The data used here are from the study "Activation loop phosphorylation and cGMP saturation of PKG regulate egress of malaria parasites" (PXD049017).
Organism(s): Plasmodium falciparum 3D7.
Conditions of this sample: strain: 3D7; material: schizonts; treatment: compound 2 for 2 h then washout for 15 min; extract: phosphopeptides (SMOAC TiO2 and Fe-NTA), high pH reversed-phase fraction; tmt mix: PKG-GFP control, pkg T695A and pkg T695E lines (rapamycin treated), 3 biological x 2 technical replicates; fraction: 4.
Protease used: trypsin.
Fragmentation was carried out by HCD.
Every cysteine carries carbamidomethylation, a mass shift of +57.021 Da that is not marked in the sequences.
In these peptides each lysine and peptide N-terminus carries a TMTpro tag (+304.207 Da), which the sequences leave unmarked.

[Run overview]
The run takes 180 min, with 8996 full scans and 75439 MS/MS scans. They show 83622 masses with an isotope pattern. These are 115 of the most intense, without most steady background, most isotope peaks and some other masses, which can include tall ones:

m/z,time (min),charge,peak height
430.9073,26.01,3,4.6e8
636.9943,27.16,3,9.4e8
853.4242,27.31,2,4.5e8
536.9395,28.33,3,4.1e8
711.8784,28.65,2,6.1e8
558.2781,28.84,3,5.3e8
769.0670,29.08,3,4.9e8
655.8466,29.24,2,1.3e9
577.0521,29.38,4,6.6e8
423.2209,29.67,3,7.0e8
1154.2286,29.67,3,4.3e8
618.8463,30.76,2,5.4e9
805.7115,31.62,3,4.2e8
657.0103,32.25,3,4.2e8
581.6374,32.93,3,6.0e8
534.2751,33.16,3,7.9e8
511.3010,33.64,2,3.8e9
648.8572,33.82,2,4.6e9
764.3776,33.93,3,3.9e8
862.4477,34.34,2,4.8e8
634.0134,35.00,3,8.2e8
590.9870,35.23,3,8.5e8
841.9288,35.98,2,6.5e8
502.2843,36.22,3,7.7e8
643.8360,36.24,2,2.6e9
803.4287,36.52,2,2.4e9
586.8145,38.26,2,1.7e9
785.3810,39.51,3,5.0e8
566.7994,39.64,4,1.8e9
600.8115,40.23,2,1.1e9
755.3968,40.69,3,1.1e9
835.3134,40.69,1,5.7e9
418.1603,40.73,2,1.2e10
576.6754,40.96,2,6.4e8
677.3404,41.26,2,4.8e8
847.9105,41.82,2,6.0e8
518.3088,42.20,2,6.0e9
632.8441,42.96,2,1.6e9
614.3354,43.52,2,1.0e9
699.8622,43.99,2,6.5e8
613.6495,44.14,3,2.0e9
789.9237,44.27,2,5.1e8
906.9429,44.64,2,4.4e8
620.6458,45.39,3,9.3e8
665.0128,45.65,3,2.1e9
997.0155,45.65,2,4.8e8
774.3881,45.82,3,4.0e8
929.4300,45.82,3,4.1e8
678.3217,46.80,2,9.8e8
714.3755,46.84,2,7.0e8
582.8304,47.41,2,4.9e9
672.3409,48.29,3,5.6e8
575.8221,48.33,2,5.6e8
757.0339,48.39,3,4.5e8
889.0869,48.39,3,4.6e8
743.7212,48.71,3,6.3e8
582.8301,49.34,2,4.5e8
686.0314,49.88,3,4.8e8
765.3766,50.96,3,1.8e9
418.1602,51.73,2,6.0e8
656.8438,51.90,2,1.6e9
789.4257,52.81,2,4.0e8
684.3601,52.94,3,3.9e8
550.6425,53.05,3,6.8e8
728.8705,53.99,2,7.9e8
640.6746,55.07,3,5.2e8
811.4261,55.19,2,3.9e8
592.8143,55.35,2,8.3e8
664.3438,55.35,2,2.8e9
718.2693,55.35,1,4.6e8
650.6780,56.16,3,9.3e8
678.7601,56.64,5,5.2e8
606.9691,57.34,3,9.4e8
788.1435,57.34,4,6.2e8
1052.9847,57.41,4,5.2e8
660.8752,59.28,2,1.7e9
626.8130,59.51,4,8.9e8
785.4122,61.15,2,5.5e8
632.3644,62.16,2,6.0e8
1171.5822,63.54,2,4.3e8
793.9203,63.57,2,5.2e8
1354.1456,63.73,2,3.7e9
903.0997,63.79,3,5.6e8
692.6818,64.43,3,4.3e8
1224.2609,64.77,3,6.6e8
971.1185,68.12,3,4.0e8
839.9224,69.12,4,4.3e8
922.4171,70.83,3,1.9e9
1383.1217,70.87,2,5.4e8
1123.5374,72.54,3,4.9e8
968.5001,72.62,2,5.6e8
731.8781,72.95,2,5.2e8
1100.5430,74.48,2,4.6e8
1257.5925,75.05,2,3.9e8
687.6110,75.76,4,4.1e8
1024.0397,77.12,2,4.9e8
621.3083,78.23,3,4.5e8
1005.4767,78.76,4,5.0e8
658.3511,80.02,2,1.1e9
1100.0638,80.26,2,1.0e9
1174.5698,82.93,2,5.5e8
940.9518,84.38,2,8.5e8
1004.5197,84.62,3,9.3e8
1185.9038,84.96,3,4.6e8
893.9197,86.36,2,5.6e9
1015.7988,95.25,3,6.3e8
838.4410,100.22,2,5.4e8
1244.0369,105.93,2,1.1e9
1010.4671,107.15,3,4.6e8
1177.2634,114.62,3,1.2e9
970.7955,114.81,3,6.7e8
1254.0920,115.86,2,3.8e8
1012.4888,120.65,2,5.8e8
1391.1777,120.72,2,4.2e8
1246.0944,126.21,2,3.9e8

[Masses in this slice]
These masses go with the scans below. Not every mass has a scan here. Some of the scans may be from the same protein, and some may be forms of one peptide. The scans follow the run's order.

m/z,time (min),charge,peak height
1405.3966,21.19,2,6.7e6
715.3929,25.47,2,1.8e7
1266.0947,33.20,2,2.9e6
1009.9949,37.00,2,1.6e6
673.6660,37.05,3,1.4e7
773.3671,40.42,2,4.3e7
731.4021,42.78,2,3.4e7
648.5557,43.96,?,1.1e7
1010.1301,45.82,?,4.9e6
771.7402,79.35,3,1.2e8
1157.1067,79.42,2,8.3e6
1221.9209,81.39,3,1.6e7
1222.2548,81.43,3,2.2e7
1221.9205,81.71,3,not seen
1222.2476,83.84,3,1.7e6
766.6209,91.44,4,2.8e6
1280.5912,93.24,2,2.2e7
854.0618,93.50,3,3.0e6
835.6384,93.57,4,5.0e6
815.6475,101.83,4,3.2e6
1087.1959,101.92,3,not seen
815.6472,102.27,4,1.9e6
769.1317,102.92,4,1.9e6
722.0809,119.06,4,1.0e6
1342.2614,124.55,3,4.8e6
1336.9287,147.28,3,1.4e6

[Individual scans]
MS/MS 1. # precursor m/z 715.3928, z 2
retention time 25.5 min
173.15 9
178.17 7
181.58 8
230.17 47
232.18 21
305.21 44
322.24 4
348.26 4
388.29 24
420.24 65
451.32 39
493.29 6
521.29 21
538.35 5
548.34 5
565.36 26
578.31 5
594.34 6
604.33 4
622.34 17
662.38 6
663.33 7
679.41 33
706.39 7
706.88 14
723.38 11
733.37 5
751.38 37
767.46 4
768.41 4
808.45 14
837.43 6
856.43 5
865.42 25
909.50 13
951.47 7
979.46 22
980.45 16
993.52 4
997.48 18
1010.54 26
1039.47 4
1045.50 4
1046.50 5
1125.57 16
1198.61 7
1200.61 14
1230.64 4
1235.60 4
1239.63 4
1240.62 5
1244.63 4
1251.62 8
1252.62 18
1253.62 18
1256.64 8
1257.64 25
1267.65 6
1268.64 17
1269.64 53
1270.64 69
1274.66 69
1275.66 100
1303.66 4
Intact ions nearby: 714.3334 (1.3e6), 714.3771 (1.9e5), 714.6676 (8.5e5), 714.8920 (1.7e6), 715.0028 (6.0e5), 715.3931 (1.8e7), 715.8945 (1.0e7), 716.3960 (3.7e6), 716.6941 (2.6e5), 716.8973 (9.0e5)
Assignments:
  420.24 b1
  305.21 cleaved tag
  451.32 y1
  751.38 b4
  679.41 y3
  1010.54 y6
  565.36 y2
  865.42 b5
  979.46 b6
  521.29 b2
  622.34 b3
  706.88 precursor-NH3++
  808.45 y4
  909.50 y5
  723.38 a4
  951.47 a6
  706.39 precursor-H2O++
  837.43 a5
  662.38 y3-NH3
  594.34 a3
  493.29 a2
  733.37 b4-H2O
  548.34 y2-NH3
  993.52 y6-NH3
  604.33 b3-H2O
Proposed sequence: DTTENNK, confident
From: Serine-repeat antigen protein 5 (SERA5, Q9TY95)

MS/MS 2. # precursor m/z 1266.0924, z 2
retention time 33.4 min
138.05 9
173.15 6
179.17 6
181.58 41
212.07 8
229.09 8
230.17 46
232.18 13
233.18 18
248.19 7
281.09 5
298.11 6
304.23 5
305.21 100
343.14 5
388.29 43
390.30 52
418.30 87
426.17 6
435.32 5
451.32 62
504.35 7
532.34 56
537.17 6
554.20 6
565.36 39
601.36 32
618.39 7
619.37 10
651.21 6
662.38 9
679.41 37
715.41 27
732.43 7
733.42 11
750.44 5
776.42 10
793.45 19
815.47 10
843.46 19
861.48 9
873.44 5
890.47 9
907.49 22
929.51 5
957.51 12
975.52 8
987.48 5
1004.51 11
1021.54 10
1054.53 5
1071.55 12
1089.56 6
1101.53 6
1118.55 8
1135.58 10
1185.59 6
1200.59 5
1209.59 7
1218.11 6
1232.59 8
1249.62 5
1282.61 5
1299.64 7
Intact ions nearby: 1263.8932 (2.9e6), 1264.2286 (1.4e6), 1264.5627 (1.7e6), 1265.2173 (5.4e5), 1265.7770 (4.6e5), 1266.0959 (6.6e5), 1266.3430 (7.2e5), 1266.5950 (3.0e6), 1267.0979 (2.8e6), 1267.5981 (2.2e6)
Assignments:
  305.21 cleaved tag
  418.30 b1
  451.32 y1
  390.30 a1
  565.36 y2
  679.41 y3
  907.49 y5
  793.45 y4
  1004.51 y6-NH3
  776.42 y4-NH3
  1021.54 y6
  890.47 y5-NH3
  662.38 y3-NH3
  343.14 internal NNN
Proposed sequence: LQS[Phospho]CFDNIM[Oxidation]NNNNNK at M+1, confident
From: Uncharacterized protein (PF3D7_1450500, Q8IKX1)

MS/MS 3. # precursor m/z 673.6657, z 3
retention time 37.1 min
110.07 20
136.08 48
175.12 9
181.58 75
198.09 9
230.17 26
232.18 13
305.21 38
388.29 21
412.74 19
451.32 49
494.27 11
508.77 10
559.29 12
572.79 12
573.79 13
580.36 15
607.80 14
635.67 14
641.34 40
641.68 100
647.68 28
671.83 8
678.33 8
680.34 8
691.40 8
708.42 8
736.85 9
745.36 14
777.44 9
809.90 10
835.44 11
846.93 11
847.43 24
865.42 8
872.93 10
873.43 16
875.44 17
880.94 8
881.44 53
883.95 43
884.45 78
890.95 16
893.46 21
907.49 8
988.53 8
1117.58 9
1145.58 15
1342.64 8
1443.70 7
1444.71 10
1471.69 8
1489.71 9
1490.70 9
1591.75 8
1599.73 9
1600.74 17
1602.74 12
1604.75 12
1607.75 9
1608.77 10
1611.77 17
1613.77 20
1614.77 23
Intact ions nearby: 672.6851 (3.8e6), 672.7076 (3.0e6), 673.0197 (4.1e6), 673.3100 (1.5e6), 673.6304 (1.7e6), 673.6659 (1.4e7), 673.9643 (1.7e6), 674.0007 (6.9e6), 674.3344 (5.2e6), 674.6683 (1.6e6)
Assignments:
  451.32 y1
  136.08 imm(Y)
  305.21 cleaved tag
  580.36 y2
  572.79 b6++
  835.44 b4-NH3
  777.44 y4-H3PO4
  691.40 y3-NH3
  708.42 y3
Proposed sequence: RNNYYES[Phospho]QEK, fairly confident
From: Uncharacterized protein (PF3D7_1450500, Q8IKX1)

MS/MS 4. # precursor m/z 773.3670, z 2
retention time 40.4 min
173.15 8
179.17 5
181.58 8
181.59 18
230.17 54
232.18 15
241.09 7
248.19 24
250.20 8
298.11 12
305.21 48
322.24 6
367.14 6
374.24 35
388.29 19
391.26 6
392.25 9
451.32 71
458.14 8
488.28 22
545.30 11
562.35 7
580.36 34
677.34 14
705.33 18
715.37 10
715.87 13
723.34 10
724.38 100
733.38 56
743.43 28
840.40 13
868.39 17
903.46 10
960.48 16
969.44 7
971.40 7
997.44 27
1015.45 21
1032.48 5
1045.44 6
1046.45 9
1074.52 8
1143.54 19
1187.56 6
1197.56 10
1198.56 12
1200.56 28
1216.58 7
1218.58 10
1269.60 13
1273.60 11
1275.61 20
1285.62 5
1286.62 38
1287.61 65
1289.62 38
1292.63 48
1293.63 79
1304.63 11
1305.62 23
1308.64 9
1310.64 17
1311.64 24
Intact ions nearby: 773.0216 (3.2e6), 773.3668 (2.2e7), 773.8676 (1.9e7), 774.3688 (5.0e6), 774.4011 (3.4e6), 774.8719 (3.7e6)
Assignments:
  724.38 precursor-H3PO4++
  451.32 y1
  305.21 cleaved tag
  580.36 y2
  743.43 y3
  997.44 b6-H3PO4
  488.28 b2-H3PO4
  705.33 b4-H3PO4
  868.39 b5-H3PO4
  960.48 y5
  545.30 b3-H3PO4
  903.46 y4
  1074.52 y6
  562.35 y2-H2O
Proposed sequence: S[Phospho]NGCYEK, confident
From: DUF726-domain-containing protein (PF3D7_1205900, Q8I5Y6)

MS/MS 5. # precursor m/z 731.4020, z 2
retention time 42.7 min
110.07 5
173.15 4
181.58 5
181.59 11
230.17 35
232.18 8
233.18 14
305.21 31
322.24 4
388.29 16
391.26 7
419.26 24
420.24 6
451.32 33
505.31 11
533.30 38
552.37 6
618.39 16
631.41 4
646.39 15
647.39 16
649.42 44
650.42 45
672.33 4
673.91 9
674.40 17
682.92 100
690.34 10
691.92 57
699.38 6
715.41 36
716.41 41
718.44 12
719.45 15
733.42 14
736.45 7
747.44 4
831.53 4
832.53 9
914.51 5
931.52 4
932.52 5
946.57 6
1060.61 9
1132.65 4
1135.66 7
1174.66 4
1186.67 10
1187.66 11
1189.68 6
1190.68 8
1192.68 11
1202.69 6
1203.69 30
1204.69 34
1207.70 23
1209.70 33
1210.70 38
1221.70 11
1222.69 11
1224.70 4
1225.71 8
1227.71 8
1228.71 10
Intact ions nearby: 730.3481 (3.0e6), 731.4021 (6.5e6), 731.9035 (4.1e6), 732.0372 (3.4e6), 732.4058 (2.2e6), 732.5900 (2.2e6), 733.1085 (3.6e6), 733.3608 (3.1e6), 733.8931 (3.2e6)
Assignments:
  649.42 y3
  533.30 b2
  715.41 b4-H3PO4
  451.32 y1
  305.21 cleaved tag
  419.26 b1
  618.39 a3
  646.39 b3
  718.44 y4-H3PO4
  505.31 a2
  391.26 a1
  552.37 y2
  831.53 y5-H3PO4
  631.41 y3-H2O
Proposed sequence: NNIS[Phospho]PTK, confident
From: DUF726-domain-containing protein (PF3D7_1205900, Q8I5Y6)

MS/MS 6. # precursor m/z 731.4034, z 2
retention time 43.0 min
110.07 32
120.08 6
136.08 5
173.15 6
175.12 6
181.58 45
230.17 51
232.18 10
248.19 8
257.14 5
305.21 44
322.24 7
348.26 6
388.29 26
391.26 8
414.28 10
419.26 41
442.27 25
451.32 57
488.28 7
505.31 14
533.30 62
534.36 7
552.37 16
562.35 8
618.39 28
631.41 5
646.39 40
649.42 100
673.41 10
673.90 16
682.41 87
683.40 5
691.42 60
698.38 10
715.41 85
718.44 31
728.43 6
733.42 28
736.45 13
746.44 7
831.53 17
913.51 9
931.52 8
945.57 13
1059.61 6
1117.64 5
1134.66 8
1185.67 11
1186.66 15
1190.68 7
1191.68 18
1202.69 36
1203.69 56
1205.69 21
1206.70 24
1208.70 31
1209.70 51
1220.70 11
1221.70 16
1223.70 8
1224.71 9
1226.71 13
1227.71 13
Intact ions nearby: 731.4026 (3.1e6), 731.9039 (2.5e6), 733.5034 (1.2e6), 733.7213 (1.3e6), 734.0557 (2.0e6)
Same precursor as scan 5 and at about the same time. Recurring here: that scan's b1, b2, b3, y1, y2 and y3.
Assignments:
  649.42 y3
  682.41 precursor-H3PO4++
  715.41 b4-H3PO4
  533.30 b2
  451.32 y1
  305.21 cleaved tag
  419.26 b1
  646.39 b3
  718.44 y4-H3PO4
  618.39 a3
  831.53 y5-H3PO4
  552.37 y2
  505.31 a2
  945.57 y6-H3PO4
  913.51 b6-H3PO4
  391.26 a1
  534.36 y2-H2O
  631.41 y3-H2O
Proposed sequence: NNIS[Phospho]PTK, confident
From: DUF726-domain-containing protein (PF3D7_1205900, Q8I5Y6)

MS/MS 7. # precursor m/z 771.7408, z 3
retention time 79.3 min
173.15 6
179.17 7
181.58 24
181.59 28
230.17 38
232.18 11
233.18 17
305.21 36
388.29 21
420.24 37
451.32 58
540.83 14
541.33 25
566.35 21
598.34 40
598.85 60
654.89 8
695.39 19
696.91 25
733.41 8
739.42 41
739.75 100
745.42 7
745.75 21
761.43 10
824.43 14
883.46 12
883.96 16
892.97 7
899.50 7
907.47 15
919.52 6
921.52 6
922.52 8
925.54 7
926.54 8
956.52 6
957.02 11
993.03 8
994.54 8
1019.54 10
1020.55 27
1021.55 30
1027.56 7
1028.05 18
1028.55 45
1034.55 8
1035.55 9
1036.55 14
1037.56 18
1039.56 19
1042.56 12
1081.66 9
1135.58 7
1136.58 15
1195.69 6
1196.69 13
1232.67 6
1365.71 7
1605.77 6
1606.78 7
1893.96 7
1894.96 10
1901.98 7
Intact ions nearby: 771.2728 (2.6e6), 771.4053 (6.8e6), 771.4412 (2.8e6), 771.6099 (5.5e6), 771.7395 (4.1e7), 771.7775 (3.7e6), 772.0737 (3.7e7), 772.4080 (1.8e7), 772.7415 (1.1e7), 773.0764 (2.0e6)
Assignments:
  451.32 y1
  598.34 b5++
  420.24 b1
  305.21 cleaved tag
  1021.55 y6-H3PO4 iso1
  1020.55 y6-H3PO4
  566.35 y2
  695.39 y3
  907.47 y5-H3PO4
  540.83 b4++
  824.43 y4
  1894.96 y10 iso1
  654.89 b6++
  1135.58 y7-H3PO4
  1893.96 y10
  1195.69 b5
Proposed sequence: DKLDDLT[Phospho]EEDK, confident
From: DUF726-domain-containing protein (PF3D7_1205900, Q8I5Y6)

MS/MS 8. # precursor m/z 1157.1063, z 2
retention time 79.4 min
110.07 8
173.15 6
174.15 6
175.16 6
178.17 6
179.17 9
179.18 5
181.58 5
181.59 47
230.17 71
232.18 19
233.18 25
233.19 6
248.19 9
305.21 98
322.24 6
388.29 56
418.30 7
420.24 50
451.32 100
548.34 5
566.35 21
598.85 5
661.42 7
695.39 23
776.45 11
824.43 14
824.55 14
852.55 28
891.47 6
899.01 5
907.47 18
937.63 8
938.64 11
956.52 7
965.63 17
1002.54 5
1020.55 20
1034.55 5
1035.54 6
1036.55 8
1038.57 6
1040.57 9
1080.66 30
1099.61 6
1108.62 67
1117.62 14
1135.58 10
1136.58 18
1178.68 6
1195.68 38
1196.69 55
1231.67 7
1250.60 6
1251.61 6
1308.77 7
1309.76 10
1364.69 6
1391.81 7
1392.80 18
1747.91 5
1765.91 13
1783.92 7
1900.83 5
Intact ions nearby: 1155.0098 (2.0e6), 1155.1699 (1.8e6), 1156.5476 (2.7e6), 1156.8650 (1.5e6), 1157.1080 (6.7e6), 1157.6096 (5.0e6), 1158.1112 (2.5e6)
The same neutral mass as scan 7, at another charge and at about the same time. Shared peaks include that scan's b1, b5, y1, y2, y3 and y4.
Assignments:
  451.32 y1
  305.21 cleaved tag
  1196.69 b5 iso1
  420.24 b1
  1195.68 b5
  1080.66 b4
  852.55 b2
  695.39 y3
  566.35 y2
  1020.55 y6-H3PO4
  907.47 y5-H3PO4
  965.63 b3
  824.43 y4
  824.55 a2
  776.45 internal KLDD
  1135.58 y7-H3PO4
  1309.76 b6 iso1
  937.63 a3
  1391.81 b7-H3PO4
  661.42 internal KLD
  1308.77 b6
  1251.61 y8-H3PO4 iso1
  1250.60 y8-H3PO4
  548.34 y2-H2O
Proposed sequence: DKLDDLT[Phospho]EEDK, confident
From: DUF726-domain-containing protein (PF3D7_1205900, Q8I5Y6)

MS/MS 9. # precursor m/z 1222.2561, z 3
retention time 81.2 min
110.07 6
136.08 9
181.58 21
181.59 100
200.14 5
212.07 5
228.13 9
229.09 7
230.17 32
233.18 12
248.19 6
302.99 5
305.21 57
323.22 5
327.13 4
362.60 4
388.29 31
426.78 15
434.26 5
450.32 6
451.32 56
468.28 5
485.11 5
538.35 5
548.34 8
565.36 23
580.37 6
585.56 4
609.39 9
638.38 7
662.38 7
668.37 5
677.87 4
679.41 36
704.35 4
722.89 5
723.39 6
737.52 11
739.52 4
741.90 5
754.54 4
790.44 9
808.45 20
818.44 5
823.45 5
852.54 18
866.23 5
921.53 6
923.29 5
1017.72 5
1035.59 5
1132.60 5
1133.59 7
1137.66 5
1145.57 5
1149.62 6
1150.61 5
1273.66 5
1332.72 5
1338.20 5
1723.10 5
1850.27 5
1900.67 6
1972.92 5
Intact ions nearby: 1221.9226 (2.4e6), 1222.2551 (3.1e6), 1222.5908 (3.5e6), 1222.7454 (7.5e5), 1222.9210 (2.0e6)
Assignments:
  305.21 cleaved tag
  451.32 y1
  679.41 y3
  565.36 y2
  808.45 y4
  852.54 b2
  426.78 b2++
  737.52 b1
  790.44 y4-H2O
  548.34 y2-NH3
  1133.59 b4
  662.38 y3-NH3
  1149.62 y7
  723.39 y10-H2O++
  921.53 y5
  1132.60 y7-NH3
  1035.59 y6
  1332.72 y9-NH3
Proposed sequence: KDS[Phospho]NTS[Phospho]EQLNNSNNSLNNLENNK at M+1, doubtful; alternatively KDS[Phospho]NTSEQLNNS[Phospho]NNSLNNLENNK at M+1, doubtful; alternatively KDSNTSEQLNNS[Phospho]NNS[Phospho]LNNLENNK at M+1, doubtful; alternatively KDS[Phospho]NTSEQLNNSNNS[Phospho]LNNLENNK at M+1, doubtful
Localization is not certain.
From: DUF726-domain-containing protein (PF3D7_1205900, Q8I5Y6), if the peptide is right

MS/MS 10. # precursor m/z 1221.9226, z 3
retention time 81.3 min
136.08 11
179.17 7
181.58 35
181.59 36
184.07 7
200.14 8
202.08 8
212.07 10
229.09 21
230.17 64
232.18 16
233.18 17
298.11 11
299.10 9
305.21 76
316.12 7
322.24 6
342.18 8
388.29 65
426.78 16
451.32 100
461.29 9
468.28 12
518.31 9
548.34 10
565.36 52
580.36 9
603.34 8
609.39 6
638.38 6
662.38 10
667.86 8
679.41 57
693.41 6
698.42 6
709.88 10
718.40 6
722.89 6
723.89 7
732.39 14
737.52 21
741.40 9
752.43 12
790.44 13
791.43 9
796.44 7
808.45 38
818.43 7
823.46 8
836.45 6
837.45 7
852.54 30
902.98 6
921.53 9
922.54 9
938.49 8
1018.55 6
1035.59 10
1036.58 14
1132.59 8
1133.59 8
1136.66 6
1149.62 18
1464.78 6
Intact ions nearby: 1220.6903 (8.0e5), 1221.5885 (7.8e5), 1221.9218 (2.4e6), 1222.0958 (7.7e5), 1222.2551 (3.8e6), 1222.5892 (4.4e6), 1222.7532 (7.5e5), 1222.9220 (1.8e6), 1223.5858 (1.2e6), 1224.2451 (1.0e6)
Assignments:
  451.32 y1
  305.21 cleaved tag
  679.41 y3
  565.36 y2
  808.45 y4
  852.54 b2
  737.52 b1
  229.09 internal NN
  1149.62 y7
  426.78 b2++
  732.39 y10++
  790.44 y4-H2O
  298.11 internal NNS-H2O
  662.38 y3-NH3
  548.34 y2-NH3
  922.54 y5 iso1
  921.53 y5
  518.31 b4-H3PO4++
  461.29 b3-H3PO4++
  1133.59 b4
  1132.59 y7-NH3
  202.08 internal NS
  342.18 internal LNN
  316.12 internal NNS
  184.07 internal NS-H2O
  1136.66 b5-H3PO4
  1018.55 y6-NH3
Proposed sequence: KDS[Phospho]NTS[Phospho]EQLNNSNNSLNNLENNK, tentative; alternatively KDS[Phospho]NTSEQLNNS[Phospho]NNSLNNLENNK, doubtful; alternatively KDS[Phospho]NTSEQLNNSNNS[Phospho]LNNLENNK, doubtful
Localization is not certain.
From: DUF726-domain-containing protein (PF3D7_1205900, Q8I5Y6)

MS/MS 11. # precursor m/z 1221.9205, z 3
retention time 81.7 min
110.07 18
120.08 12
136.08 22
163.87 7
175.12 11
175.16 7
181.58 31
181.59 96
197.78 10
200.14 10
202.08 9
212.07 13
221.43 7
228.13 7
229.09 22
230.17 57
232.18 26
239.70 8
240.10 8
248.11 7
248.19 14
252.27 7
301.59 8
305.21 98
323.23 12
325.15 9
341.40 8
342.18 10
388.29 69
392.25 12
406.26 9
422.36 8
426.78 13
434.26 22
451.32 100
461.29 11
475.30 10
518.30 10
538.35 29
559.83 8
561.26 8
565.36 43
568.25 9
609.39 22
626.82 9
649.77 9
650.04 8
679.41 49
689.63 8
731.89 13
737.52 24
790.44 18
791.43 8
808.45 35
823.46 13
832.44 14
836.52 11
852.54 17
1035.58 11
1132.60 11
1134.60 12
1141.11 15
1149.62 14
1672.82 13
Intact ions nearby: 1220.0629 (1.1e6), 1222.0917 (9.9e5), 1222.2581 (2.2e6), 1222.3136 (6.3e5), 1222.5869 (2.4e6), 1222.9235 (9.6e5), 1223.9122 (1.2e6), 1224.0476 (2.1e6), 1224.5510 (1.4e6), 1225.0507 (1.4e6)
Assignments:
  451.32 y1
  305.21 cleaved tag
  679.41 y3
  565.36 y2
  808.45 y4
  737.52 b1
  790.44 y4-H2O
  852.54 b2
  1149.62 y7
  426.78 b2++
  461.29 b3-H3PO4++
  1035.58 y6
  1132.60 y7-NH3
  342.18 internal LNN
  518.30 b4-H3PO4++
  791.43 y4-NH3
Proposed sequence: KDS[Phospho]NTS[Phospho]EQLNNSNNSLNNLENNK, doubtful; alternatively KDS[Phospho]NTSEQLNNS[Phospho]NNSLNNLENNK, doubtful; alternatively KDS[Phospho]NTSEQLNNSNNS[Phospho]LNNLENNK, doubtful; alternatively KDS[Phospho]NT[Phospho]SEQLNNSNNSLNNLENNK, doubtful
Localization is not certain.
From: DUF726-domain-containing protein (PF3D7_1205900, Q8I5Y6)

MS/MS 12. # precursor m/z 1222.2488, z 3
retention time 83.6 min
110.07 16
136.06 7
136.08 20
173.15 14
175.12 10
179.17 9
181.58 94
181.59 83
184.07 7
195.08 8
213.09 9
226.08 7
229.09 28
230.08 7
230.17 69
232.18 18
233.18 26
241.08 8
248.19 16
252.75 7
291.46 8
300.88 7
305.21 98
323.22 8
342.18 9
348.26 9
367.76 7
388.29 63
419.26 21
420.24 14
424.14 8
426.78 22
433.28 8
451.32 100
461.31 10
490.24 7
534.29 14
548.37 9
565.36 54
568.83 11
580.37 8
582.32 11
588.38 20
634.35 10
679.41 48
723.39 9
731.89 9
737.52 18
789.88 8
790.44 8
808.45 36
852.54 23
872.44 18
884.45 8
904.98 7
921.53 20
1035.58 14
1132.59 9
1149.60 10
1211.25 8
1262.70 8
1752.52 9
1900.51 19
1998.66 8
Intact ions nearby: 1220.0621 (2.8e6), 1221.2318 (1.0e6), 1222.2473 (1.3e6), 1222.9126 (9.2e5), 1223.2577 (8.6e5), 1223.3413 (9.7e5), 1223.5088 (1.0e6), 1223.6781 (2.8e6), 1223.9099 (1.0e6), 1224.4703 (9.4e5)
Assignments:
  451.32 y1
  305.21 cleaved tag
  565.36 y2
  679.41 y3
  808.45 y4
  852.54 b2
  426.78 b2++
  921.53 y5
  737.52 b1
  1035.58 y6
  568.83 b5-H3PO4++
  1132.59 y7-NH3
  342.18 internal LNN
  723.39 y10-H2O++
  1262.70 y8
  789.88 b8++
  790.44 y4-H2O
Proposed sequence: KDS[Phospho]NTSEQLNNS[Phospho]N[Deamidated]NSLNNLENNK, doubtful; alternatively KDS[Phospho]NTSEQLN[Deamidated]NS[Phospho]NNSLNNLENNK, doubtful; alternatively KDS[Phospho]NTSEQLNN[Deamidated]S[Phospho]NNSLNNLENNK, doubtful; alternatively KDS[Phospho]NTSEQLNNS[Phospho]NN[Deamidated]SLNNLENNK, doubtful
From: DUF726-domain-containing protein (PF3D7_1205900, Q8I5Y6), if the peptide is right

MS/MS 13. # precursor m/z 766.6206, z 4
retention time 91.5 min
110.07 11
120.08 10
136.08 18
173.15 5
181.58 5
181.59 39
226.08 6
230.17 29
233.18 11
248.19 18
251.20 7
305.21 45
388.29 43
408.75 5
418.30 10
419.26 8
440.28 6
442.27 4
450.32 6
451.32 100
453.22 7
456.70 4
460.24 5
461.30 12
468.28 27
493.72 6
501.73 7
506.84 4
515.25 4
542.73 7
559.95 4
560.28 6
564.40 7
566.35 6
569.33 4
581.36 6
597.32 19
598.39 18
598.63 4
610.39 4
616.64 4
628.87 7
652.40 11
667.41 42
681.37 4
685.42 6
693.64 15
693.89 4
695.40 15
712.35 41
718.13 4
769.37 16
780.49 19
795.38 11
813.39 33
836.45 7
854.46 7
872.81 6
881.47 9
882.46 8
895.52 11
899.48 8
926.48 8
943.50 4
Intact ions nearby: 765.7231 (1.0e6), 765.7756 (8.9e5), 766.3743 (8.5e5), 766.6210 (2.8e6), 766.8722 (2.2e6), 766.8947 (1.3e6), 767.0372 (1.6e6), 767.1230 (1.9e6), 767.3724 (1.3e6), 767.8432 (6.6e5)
Assignments:
  451.32 y1
  305.21 cleaved tag
  813.39 b4
  468.28 b1
  597.32 b2
  136.08 imm(Y)
  795.38 b4-H2O
  926.48 b5
  628.87 y6++
  440.28 a1
  569.33 a2
Proposed sequence: YESEINGYT[Phospho]S[Phospho]AQGDSNKK, doubtful; alternatively YESEINGY[Phospho]TS[Phospho]AQGDSNKK, doubtful; alternatively YESEINGY[Phospho]T[Phospho]SAQGDSNKK, doubtful; alternatively YESEINGYTS[Phospho]AQGDS[Phospho]NKK, doubtful
Localization is not certain.
From: EMP1 protein (A0A5P1A2E3), if the peptide is right

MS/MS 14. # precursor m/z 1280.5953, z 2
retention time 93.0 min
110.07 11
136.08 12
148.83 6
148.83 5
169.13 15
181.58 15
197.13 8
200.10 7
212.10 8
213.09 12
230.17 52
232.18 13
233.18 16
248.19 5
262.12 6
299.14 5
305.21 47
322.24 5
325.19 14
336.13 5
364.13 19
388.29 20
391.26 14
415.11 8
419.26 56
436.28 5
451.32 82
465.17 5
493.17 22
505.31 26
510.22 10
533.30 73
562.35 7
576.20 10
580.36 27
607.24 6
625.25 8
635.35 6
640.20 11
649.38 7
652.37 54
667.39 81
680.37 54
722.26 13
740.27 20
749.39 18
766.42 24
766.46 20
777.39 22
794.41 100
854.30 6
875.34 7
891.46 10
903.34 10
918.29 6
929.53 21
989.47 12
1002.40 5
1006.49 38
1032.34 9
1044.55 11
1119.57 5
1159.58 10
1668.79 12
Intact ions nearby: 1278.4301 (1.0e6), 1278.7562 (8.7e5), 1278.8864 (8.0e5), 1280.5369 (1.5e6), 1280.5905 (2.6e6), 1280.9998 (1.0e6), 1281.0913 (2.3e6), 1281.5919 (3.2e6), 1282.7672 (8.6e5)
Assignments:
  794.41 b4
  451.32 y1
  667.39 y3
  533.30 b2
  419.26 b1
  680.37 b3
  652.37 a3
  305.21 cleaved tag
  1006.49 b6
  580.36 y2
  505.31 a2
  766.42 a4
  493.17 internal PDIS[Phospho]
  777.39 b4-NH3
  929.53 y5
  766.46 y4
  391.26 a1
  1668.79 y12-H3PO4
  989.47 b6-NH3
  136.08 imm(Y)
  213.09 internal PD
  1044.55 y6
  891.46 b5
  1159.58 y7
  212.10 internal NP
  649.38 y3-H2O
  562.35 y2-H2O
  262.12 internal NF
  1119.57 b7
Proposed sequence: NNFNPDIS[Phospho]DDDYVSEK, confident
From: DUF726-domain-containing protein (PF3D7_1205900, Q8I5Y6)

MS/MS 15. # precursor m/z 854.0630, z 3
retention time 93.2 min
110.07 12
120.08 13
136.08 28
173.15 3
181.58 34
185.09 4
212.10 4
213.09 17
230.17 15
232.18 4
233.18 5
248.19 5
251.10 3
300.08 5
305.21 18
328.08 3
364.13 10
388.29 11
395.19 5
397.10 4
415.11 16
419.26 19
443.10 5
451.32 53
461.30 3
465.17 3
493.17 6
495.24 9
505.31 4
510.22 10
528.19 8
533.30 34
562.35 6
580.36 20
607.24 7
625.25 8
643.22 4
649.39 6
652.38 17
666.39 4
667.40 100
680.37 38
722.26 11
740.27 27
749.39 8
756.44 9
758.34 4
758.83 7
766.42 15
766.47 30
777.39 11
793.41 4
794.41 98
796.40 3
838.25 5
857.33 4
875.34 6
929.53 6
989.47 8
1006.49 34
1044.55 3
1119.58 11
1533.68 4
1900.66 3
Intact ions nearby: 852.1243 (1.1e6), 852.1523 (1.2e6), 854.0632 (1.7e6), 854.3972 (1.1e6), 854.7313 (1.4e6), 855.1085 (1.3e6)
Same neutral mass as scan 14, at another charge and at about the same time. The peaks in common include that scan's b6, b7, y1, y2, y3, y4, y5 and y6.
Assignments:
  667.40 y3
  794.41 b4
  451.32 y1
  680.37 b3
  1006.49 b6
  533.30 b2
  766.47 y4
  136.08 imm(Y)
  580.36 y2
  419.26 b1
  305.21 cleaved tag
  652.38 a3
  213.09 internal PD
  766.42 a4
  120.08 imm(F)
  777.39 b4-NH3
  1119.58 b7
  989.47 b6-NH3
  493.17 internal PDIS[Phospho]
  562.35 y2-H2O
  649.39 y3-H2O
  929.53 y5
  185.09 internal PD-CO
  505.31 a2
  1533.68 b11-H3PO4
  212.10 internal NP
  1044.55 y6
Proposed sequence: NNFNPDIS[Phospho]DDDYVSEK, confident
From: DUF726-domain-containing protein (PF3D7_1205900, Q8I5Y6)

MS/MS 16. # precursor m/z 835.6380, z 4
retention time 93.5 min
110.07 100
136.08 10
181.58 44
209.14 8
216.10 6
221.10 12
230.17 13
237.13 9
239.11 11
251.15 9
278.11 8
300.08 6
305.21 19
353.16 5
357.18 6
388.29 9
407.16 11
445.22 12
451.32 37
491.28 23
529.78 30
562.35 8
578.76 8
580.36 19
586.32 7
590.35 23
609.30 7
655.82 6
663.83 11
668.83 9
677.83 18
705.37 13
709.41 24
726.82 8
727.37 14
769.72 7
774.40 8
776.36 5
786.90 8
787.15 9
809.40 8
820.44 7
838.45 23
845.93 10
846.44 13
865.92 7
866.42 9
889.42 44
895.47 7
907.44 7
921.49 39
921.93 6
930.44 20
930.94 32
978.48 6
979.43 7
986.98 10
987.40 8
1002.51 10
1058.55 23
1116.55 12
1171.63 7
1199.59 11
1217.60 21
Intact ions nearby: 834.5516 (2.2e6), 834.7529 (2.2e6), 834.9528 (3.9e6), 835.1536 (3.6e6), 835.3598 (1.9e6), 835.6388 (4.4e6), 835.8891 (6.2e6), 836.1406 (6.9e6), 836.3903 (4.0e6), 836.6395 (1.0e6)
Assignments:
  110.07 imm(H)
  889.42 b6-H3PO4
  921.49 y5-H3PO4
  451.32 y1
  930.94 b14-H3PO4++ iso1
  529.78 y6-H3PO4++
  709.41 y3
  838.45 y4
  1058.55 y6-H3PO4
  590.35 b3
  491.28 b2
  1217.60 b9-H3PO4
  930.44 b14-H3PO4++
  580.36 y2
  305.21 cleaved tag
  677.83 b10-H3PO4++
  727.37 b11-H3PO4++
  705.37 b4
  846.44 y11-H3PO4++ iso1
  221.10 internal TH-H2O
  1116.55 b8-H3PO4
  407.16 internal YNE
  239.11 internal TH
  1002.51 b7-H3PO4
  986.98 b15-H3PO4++
  845.93 y11-H3PO4++
  136.08 imm(Y)
  866.42 b13-H3PO4++ iso1
  251.15 internal IH
  237.13 internal HV
  562.35 a3
  209.14 internal HV-CO
  774.40 b5-H3PO4
  987.40 b6
  278.11 internal YN
  578.76 y6++
  726.82 b10++
  865.92 b13-H3PO4++
  979.43 b14++
  586.32 y7-H3PO4++
  1171.63 y7-H3PO4
  895.47 y12-H3PO4++
  820.44 y4-H2O
  216.10 internal NT
  357.18 internal NEI
  776.36 b11++
  353.16 internal NTH
Proposed sequence: GEVDS[Phospho]DINTHVYNEIIHT[Phospho]EEEK, confident
From: Uncharacterized protein (PF3D7_1450500, Q8IKX1)

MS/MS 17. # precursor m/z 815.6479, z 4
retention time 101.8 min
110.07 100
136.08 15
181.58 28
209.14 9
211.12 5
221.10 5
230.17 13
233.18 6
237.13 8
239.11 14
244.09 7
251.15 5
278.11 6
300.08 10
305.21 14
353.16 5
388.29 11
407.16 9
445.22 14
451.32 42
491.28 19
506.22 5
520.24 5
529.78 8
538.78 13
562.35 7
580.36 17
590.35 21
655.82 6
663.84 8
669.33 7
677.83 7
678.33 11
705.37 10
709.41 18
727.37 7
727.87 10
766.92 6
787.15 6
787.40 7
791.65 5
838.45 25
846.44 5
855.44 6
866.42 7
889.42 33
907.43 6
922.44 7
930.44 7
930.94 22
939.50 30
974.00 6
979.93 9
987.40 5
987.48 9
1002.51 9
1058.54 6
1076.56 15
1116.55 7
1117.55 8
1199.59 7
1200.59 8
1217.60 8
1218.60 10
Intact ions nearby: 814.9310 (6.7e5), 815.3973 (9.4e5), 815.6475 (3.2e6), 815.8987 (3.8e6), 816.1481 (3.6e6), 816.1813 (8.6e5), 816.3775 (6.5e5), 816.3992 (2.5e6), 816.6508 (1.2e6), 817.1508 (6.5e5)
Relative to scan 16, the neutral mass is about 79.96 Da lighter. Recurring here: that scan's b2, b3, b4, b6, y1, y2, y3 and y4. Shifted by that mass, divided by the ion's charge: scan 16's y6++ to 538.78.
Assignments:
  110.07 imm(H)
  451.32 y1
  889.42 b6-H3PO4
  939.50 y5
  838.45 y4
  590.35 b3
  491.28 b2
  709.41 y3
  580.36 y2
  136.08 imm(Y)
  1076.56 y6
  305.21 cleaved tag
  239.11 internal TH
  538.78 y6++
  678.33 b10-H3PO4++ iso1
  1218.60 b9-H3PO4 iso1
  727.87 b11-H3PO4++ iso1
  705.37 b4
  407.16 internal YNE
  1002.51 b7-H3PO4
  209.14 internal HV-CO
  1217.60 b9-H3PO4
  529.78 y6-H2O++
  1117.55 b8-H3PO4 iso1
  237.13 internal HV
  727.37 b11-H3PO4++
  930.44 b14-H3PO4++
  677.83 b10-H3PO4++
  244.09 internal NE
  1116.55 b8-H3PO4
  562.35 a3
  1058.54 y6-H2O
  278.11 internal YN
  211.12 internal TH-CO
  353.16 internal NTH
  251.15 internal IH
  846.44 y11-NH3++
  520.24 internal YNEI
  506.22 internal VYNE
  987.40 b6
  221.10 internal TH-H2O
Proposed sequence: GEVDS[Phospho]DINTHVYNEIIHTEEEK, confident
From: Uncharacterized protein (PF3D7_1450500, Q8IKX1)

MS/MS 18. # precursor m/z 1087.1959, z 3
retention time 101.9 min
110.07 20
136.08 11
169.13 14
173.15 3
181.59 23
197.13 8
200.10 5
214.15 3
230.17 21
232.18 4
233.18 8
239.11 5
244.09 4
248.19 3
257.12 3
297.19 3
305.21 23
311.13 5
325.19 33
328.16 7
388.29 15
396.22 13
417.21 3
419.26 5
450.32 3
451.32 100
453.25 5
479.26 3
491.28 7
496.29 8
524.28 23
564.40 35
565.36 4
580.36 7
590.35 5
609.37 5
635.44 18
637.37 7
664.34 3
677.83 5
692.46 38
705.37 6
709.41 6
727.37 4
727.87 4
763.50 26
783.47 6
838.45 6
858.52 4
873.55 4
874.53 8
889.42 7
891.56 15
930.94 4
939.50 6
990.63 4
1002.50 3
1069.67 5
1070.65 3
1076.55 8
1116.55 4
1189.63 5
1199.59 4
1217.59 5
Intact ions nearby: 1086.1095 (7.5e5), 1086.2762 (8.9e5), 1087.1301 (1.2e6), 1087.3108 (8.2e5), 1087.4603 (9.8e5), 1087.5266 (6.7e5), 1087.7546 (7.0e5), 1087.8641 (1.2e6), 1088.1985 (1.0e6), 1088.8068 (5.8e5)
The same neutral mass as scan 17, in a different charge state and at about the same time. The peaks in common include scan 17's b3, b4, y1, y2, y3, y4, y5 and y6.
Assignments:
  451.32 y1
  305.21 cleaved tag
  110.07 imm(H)
  136.08 imm(Y)
  1076.55 y6
  491.28 b2
  889.42 b6-H3PO4
  580.36 y2
  709.41 y3
  838.45 y4
  939.50 y5
  705.37 b4
  1189.63 y7
  590.35 b3
  677.83 b10-H3PO4++
  1217.59 b9-H3PO4
  727.87 b11-H3PO4++ iso1
  727.37 b11-H3PO4++
  1116.55 b8-H3PO4
  1002.50 b7-H3PO4
Proposed sequence: GEVDS[Phospho]DINTHVYNEIIHTEEEK, confident
From: Uncharacterized protein (PF3D7_1450500, Q8IKX1)

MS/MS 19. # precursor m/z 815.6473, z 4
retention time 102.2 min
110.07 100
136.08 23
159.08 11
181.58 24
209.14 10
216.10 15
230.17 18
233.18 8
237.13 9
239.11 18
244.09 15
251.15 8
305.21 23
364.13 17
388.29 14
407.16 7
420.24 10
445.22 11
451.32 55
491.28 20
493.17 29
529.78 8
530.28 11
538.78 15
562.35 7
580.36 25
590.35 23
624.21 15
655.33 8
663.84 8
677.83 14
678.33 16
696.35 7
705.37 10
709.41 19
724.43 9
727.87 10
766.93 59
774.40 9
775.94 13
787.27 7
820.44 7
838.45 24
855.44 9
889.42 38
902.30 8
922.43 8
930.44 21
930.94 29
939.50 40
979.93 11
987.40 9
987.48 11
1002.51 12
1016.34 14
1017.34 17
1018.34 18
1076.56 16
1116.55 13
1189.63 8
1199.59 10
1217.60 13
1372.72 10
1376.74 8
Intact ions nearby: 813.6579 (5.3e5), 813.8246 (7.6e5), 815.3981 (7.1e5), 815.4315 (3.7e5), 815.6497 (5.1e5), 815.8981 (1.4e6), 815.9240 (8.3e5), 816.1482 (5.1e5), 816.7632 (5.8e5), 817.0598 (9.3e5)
Same precursor as scan 17 and at about the same time. Recurring here: that scan's b6, y1, y2, y3, y4, y5, y6 and y6++.
Assignments:
  110.07 imm(H)
  451.32 y1
  939.50 y5
  889.42 b6-H3PO4
  930.94 b14-H3PO4++ iso1
  580.36 y2
  838.45 y4
  136.08 imm(Y)
  305.21 cleaved tag
  590.35 b3
  930.44 b14-H3PO4++
  491.28 b2
  709.41 y3
  239.11 internal TH
  678.33 b10-H3PO4++ iso1
  1076.56 y6
  216.10 internal NT
  244.09 internal NE
  538.78 y6++
  677.83 b10-H3PO4++
  1217.60 b9-H3PO4
  1116.55 b8-H3PO4
  1002.51 b7-H3PO4
  705.37 b4
  209.14 internal HV-CO
  237.13 internal HV
  987.40 b6
  774.40 b5-H3PO4
  251.15 internal IH
  1189.63 y7
  529.78 y6-H2O++
  407.16 internal YNE
  562.35 a3
  820.44 y4-H2O
Proposed sequence: GEVDS[Phospho]DINTHVYNEIIHTEEEK, confident
From: Uncharacterized protein (PF3D7_1450500, Q8IKX1)

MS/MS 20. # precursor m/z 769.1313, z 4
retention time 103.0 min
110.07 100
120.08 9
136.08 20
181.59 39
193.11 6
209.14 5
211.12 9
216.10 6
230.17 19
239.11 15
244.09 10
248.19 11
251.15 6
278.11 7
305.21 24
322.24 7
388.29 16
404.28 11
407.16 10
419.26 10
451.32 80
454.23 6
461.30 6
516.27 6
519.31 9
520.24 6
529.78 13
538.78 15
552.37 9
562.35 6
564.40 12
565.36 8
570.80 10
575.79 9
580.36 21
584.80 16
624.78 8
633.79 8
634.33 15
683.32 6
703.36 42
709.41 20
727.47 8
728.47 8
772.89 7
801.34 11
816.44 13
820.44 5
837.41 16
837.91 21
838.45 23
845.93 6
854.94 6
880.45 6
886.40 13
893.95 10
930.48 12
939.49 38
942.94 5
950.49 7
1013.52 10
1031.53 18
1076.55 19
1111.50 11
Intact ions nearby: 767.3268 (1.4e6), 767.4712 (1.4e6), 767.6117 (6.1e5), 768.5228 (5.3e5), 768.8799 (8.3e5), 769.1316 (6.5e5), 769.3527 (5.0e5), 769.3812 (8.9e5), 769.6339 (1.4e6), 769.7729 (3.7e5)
Relative to scan 19, this peptide measures about 186.06 Da lighter. Shared peaks include that scan's y1, y2, y3, y4, y5, y6 and y6++. Moved by the same mass: that scan's b3 to 404.28 (b1 here), b4 to 519.31 (b2 here), b6 to 801.34 (b4 here).
Assignments:
  110.07 imm(H)
  451.32 y1
  703.36 b4-H3PO4
  939.49 y5
  305.21 cleaved tag
  838.45 y4
  580.36 y2
  837.91 b12-H3PO4++ iso1
  136.08 imm(Y)
  709.41 y3
  1076.55 y6
  1031.53 b7-H3PO4
  584.80 b8-H3PO4++
  837.41 b12-H3PO4++
  239.11 internal TH
  634.33 b9-H3PO4++
  538.78 y6++
  816.44 b5-H3PO4
  886.40 b12++
  529.78 y6-H2O++
  930.48 b6-H3PO4
  1111.50 b7-H2O
  404.28 b1
  801.34 b4
  893.95 b13-H3PO4++
  407.16 internal YNE
  244.09 internal NE
  519.31 b2
  211.12 internal TH-CO
  624.78 b8-H2O++
  633.79 b8++
  950.49 b14-H3PO4++
  278.11 internal YN
  772.89 b11-H3PO4++
  683.32 b9++
  251.15 internal IH
  562.35 y2-H2O
  845.93 y11-H2O++
  854.94 y11++
  216.10 internal NT
  520.24 internal YNEI
  942.94 b13++
  820.44 y4-H2O
Proposed sequence: VDS[Phospho]DINTHVYNEIIHTEEEK, confident
From: Uncharacterized protein (PF3D7_1450500, Q8IKX1)

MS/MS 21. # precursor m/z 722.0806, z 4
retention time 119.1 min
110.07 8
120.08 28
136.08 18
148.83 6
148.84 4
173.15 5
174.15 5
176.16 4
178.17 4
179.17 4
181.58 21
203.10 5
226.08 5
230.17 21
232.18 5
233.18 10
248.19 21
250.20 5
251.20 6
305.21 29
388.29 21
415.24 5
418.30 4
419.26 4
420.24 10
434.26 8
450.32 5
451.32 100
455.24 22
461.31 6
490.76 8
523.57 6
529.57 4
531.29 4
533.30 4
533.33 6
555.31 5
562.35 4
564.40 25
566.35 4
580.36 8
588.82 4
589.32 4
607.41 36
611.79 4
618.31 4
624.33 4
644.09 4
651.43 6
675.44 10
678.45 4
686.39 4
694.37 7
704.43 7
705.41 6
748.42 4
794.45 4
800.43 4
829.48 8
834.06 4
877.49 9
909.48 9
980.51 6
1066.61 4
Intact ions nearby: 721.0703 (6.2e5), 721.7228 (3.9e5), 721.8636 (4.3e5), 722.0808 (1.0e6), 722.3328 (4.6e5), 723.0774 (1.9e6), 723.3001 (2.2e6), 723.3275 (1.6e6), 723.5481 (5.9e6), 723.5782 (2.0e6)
Assignments: nothing assigned
Proposed sequence: unknown

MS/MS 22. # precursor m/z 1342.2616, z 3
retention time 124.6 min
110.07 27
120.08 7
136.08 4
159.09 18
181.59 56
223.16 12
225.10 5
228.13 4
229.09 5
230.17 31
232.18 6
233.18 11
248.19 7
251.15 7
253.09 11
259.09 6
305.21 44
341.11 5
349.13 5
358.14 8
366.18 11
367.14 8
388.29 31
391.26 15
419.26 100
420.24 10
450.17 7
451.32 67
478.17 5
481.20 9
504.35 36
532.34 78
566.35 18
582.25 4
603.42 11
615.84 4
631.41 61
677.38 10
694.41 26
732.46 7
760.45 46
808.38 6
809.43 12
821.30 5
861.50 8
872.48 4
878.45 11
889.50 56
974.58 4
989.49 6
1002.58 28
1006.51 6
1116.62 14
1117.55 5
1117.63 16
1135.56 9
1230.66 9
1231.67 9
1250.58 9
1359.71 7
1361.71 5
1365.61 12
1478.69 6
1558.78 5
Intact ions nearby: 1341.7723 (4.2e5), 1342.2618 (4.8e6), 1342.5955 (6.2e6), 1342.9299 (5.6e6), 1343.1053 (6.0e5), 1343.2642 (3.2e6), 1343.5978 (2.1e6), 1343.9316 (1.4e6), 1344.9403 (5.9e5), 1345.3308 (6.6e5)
Assignments:
  419.26 b1
  532.34 b2
  451.32 y1
  631.41 b3
  889.50 b5
  760.45 b4
  305.21 cleaved tag
  504.35 a2
  1002.58 b6
  110.07 imm(H)
  694.41 y3
  159.09 imm(W)
  566.35 y2
  1117.63 b7 iso1
  391.26 a1
  1116.62 b7
  809.43 y4
  223.16 internal HI-CO
  1365.61 y9-H3PO4
  603.42 a3
  253.09 internal DH
  366.18 internal DHI
  878.45 y5-H3PO4
  677.38 y3-NH3
  1135.56 y7-H3PO4
  1231.67 b8 iso1
  1250.58 y8-H3PO4
  481.20 internal DHID
  1230.66 b8
  367.14 internal NDH
  861.50 a5
  358.14 internal NNE
  120.08 imm(F)
  732.46 a4
  251.15 internal HI
  1359.71 b9
  259.09 internal EE
  1006.51 y6-H3PO4
  1478.69 y10-H3PO4
  808.38 y11-H3PO4++
  229.09 internal NN
  225.10 internal DH-CO
  228.13 internal LN
  974.58 a6
Proposed sequence: NIVEELNNEM[Oxidation]DFWQNDHIDDEQS[Phospho]DQDK, fairly confident
From: DUF726-domain-containing protein (PF3D7_1205900, Q8I5Y6)

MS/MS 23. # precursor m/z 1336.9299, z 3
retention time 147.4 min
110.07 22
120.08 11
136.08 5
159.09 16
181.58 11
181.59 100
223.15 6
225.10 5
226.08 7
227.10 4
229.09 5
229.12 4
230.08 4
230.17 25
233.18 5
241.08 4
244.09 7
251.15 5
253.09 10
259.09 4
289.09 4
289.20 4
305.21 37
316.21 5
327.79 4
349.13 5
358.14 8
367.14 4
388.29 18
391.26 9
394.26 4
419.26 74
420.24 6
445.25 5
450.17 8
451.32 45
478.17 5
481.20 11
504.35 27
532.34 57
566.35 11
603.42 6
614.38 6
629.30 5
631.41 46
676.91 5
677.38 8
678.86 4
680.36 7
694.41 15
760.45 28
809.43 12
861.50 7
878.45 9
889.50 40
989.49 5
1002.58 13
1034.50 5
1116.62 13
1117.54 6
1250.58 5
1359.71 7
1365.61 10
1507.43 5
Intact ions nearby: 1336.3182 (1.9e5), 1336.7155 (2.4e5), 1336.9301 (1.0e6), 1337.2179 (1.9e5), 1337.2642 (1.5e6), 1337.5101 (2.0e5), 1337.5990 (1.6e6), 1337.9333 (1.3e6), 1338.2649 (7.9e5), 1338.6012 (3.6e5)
Against scan 22, this peptide measures about 16.00 Da lighter. Shared peaks include scan 22's b5, b6, b7, b9, y1, y2, y3 and y4.
Assignments:
  419.26 b1
  532.34 b2
  631.41 b3
  451.32 y1
  889.50 b5
  305.21 cleaved tag
  760.45 b4
  504.35 a2
  110.07 imm(H)
  159.09 imm(W)
  694.41 y3
  1002.58 b6
  1116.62 b7
  809.43 y4
  566.35 y2
  120.08 imm(F)
  481.20 internal DHID
  253.09 internal DH
  1365.61 y9-H3PO4
  391.26 a1
  878.45 y5-H3PO4
  677.38 y3-NH3
  358.14 internal NNE
  1359.71 b9
  861.50 a5
  226.08 internal NE-H2O
  244.09 internal NE
  603.42 a3
  614.38 b3-NH3
  223.15 internal HI-CO
  225.10 internal DH-CO
  251.15 internal HI
  229.09 internal NN
  1250.58 y8-H3PO4
  229.12 internal VE
  241.08 internal EE-H2O
  259.09 internal EE
  230.08 internal ND
  367.14 internal NDH
Proposed sequence: NIVEELNNEMDFWQNDHIDDEQS[Phospho]DQDK, confident
From: DUF726-domain-containing protein (PF3D7_1205900, Q8I5Y6)

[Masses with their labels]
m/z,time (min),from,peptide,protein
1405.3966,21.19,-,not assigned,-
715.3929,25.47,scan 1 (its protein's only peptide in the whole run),DTTENNK,SERA5 (rests on one peptide)
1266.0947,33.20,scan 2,LQS[Phospho]CFDNIM[Oxidation]NNNNNK at M+1,Uncharacterized protein (Q8IKX1)
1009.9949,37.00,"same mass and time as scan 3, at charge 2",RNNYYES[Phospho]QEK,Uncharacterized protein (Q8IKX1)
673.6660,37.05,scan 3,RNNYYES[Phospho]QEK,Uncharacterized protein (Q8IKX1)
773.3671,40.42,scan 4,S[Phospho]NGCYEK,DUF726-domain-containing protein (Q8I5Y6)
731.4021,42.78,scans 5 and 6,NNIS[Phospho]PTK,DUF726-domain-containing protein (Q8I5Y6)
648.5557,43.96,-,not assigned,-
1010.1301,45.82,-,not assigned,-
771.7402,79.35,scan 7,DKLDDLT[Phospho]EEDK,DUF726-domain-containing protein (Q8I5Y6)
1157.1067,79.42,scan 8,DKLDDLT[Phospho]EEDK,DUF726-domain-containing protein (Q8I5Y6)
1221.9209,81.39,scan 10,KDS[Phospho]NTS[Phospho]EQLNNSNNSLNNLENNK (site uncertain),DUF726-domain-containing protein (Q8I5Y6)
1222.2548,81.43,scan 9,KDS[Phospho]NTS[Phospho]EQLNNSNNSLNNLENNK at M+1 (only a guess),"DUF726-domain-containing protein (Q8I5Y6), if the peptide is right"
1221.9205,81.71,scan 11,KDS[Phospho]NTS[Phospho]EQLNNSNNSLNNLENNK (site uncertain),DUF726-domain-containing protein (Q8I5Y6)
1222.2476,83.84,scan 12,KDS[Phospho]NTSEQLNNS[Phospho]N[Deamidated]NSLNNLENNK (only a guess),"DUF726-domain-containing protein (Q8I5Y6), if the peptide is right"
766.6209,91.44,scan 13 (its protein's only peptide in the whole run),YESEINGYT[Phospho]S[Phospho]AQGDSNKK (only a guess),"EMP1 protein (A0A5P1A2E3), if the peptide is right (rests on one peptide)"
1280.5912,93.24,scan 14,NNFNPDIS[Phospho]DDDYVSEK,DUF726-domain-containing protein (Q8I5Y6)
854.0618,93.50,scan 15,NNFNPDIS[Phospho]DDDYVSEK,DUF726-domain-containing protein (Q8I5Y6)
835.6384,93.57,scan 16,GEVDS[Phospho]DINTHVYNEIIHT[Phospho]EEEK,Uncharacterized protein (Q8IKX1)
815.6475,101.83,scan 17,GEVDS[Phospho]DINTHVYNEIIHTEEEK,Uncharacterized protein (Q8IKX1)
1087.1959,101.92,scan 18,GEVDS[Phospho]DINTHVYNEIIHTEEEK,Uncharacterized protein (Q8IKX1)
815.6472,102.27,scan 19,GEVDS[Phospho]DINTHVYNEIIHTEEEK,Uncharacterized protein (Q8IKX1)
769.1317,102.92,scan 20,VDS[Phospho]DINTHVYNEIIHTEEEK,Uncharacterized protein (Q8IKX1)
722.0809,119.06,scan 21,not assigned,-
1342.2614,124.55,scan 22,NIVEELNNEM[Oxidation]DFWQNDHIDDEQS[Phospho]DQDK,DUF726-domain-containing protein (Q8I5Y6)
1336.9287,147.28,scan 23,NIVEELNNEMDFWQNDHIDDEQS[Phospho]DQDK,DUF726-domain-containing protein (Q8I5Y6)

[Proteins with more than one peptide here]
- Scans 2, 3, 16, 17, 18, 19 and 20: 4 peptides of Uncharacterized protein (PF3D7_1450500, Q8IKX1). These scans cover residues 350-364, 722-743 and 978-987 of its 1653 residues.
- Scans 4, 5, 6, 7, 8, 10, 11, 14, 15, 22 and 23: 6 peptides of DUF726-domain-containing protein (PF3D7_1205900, Q8I5Y6). These scans cover residues 4-19, 351-377, 402-408, 561-571, 574-580 and 594-616 of its 1082 residues. Scans 9 and 12 may belong here too.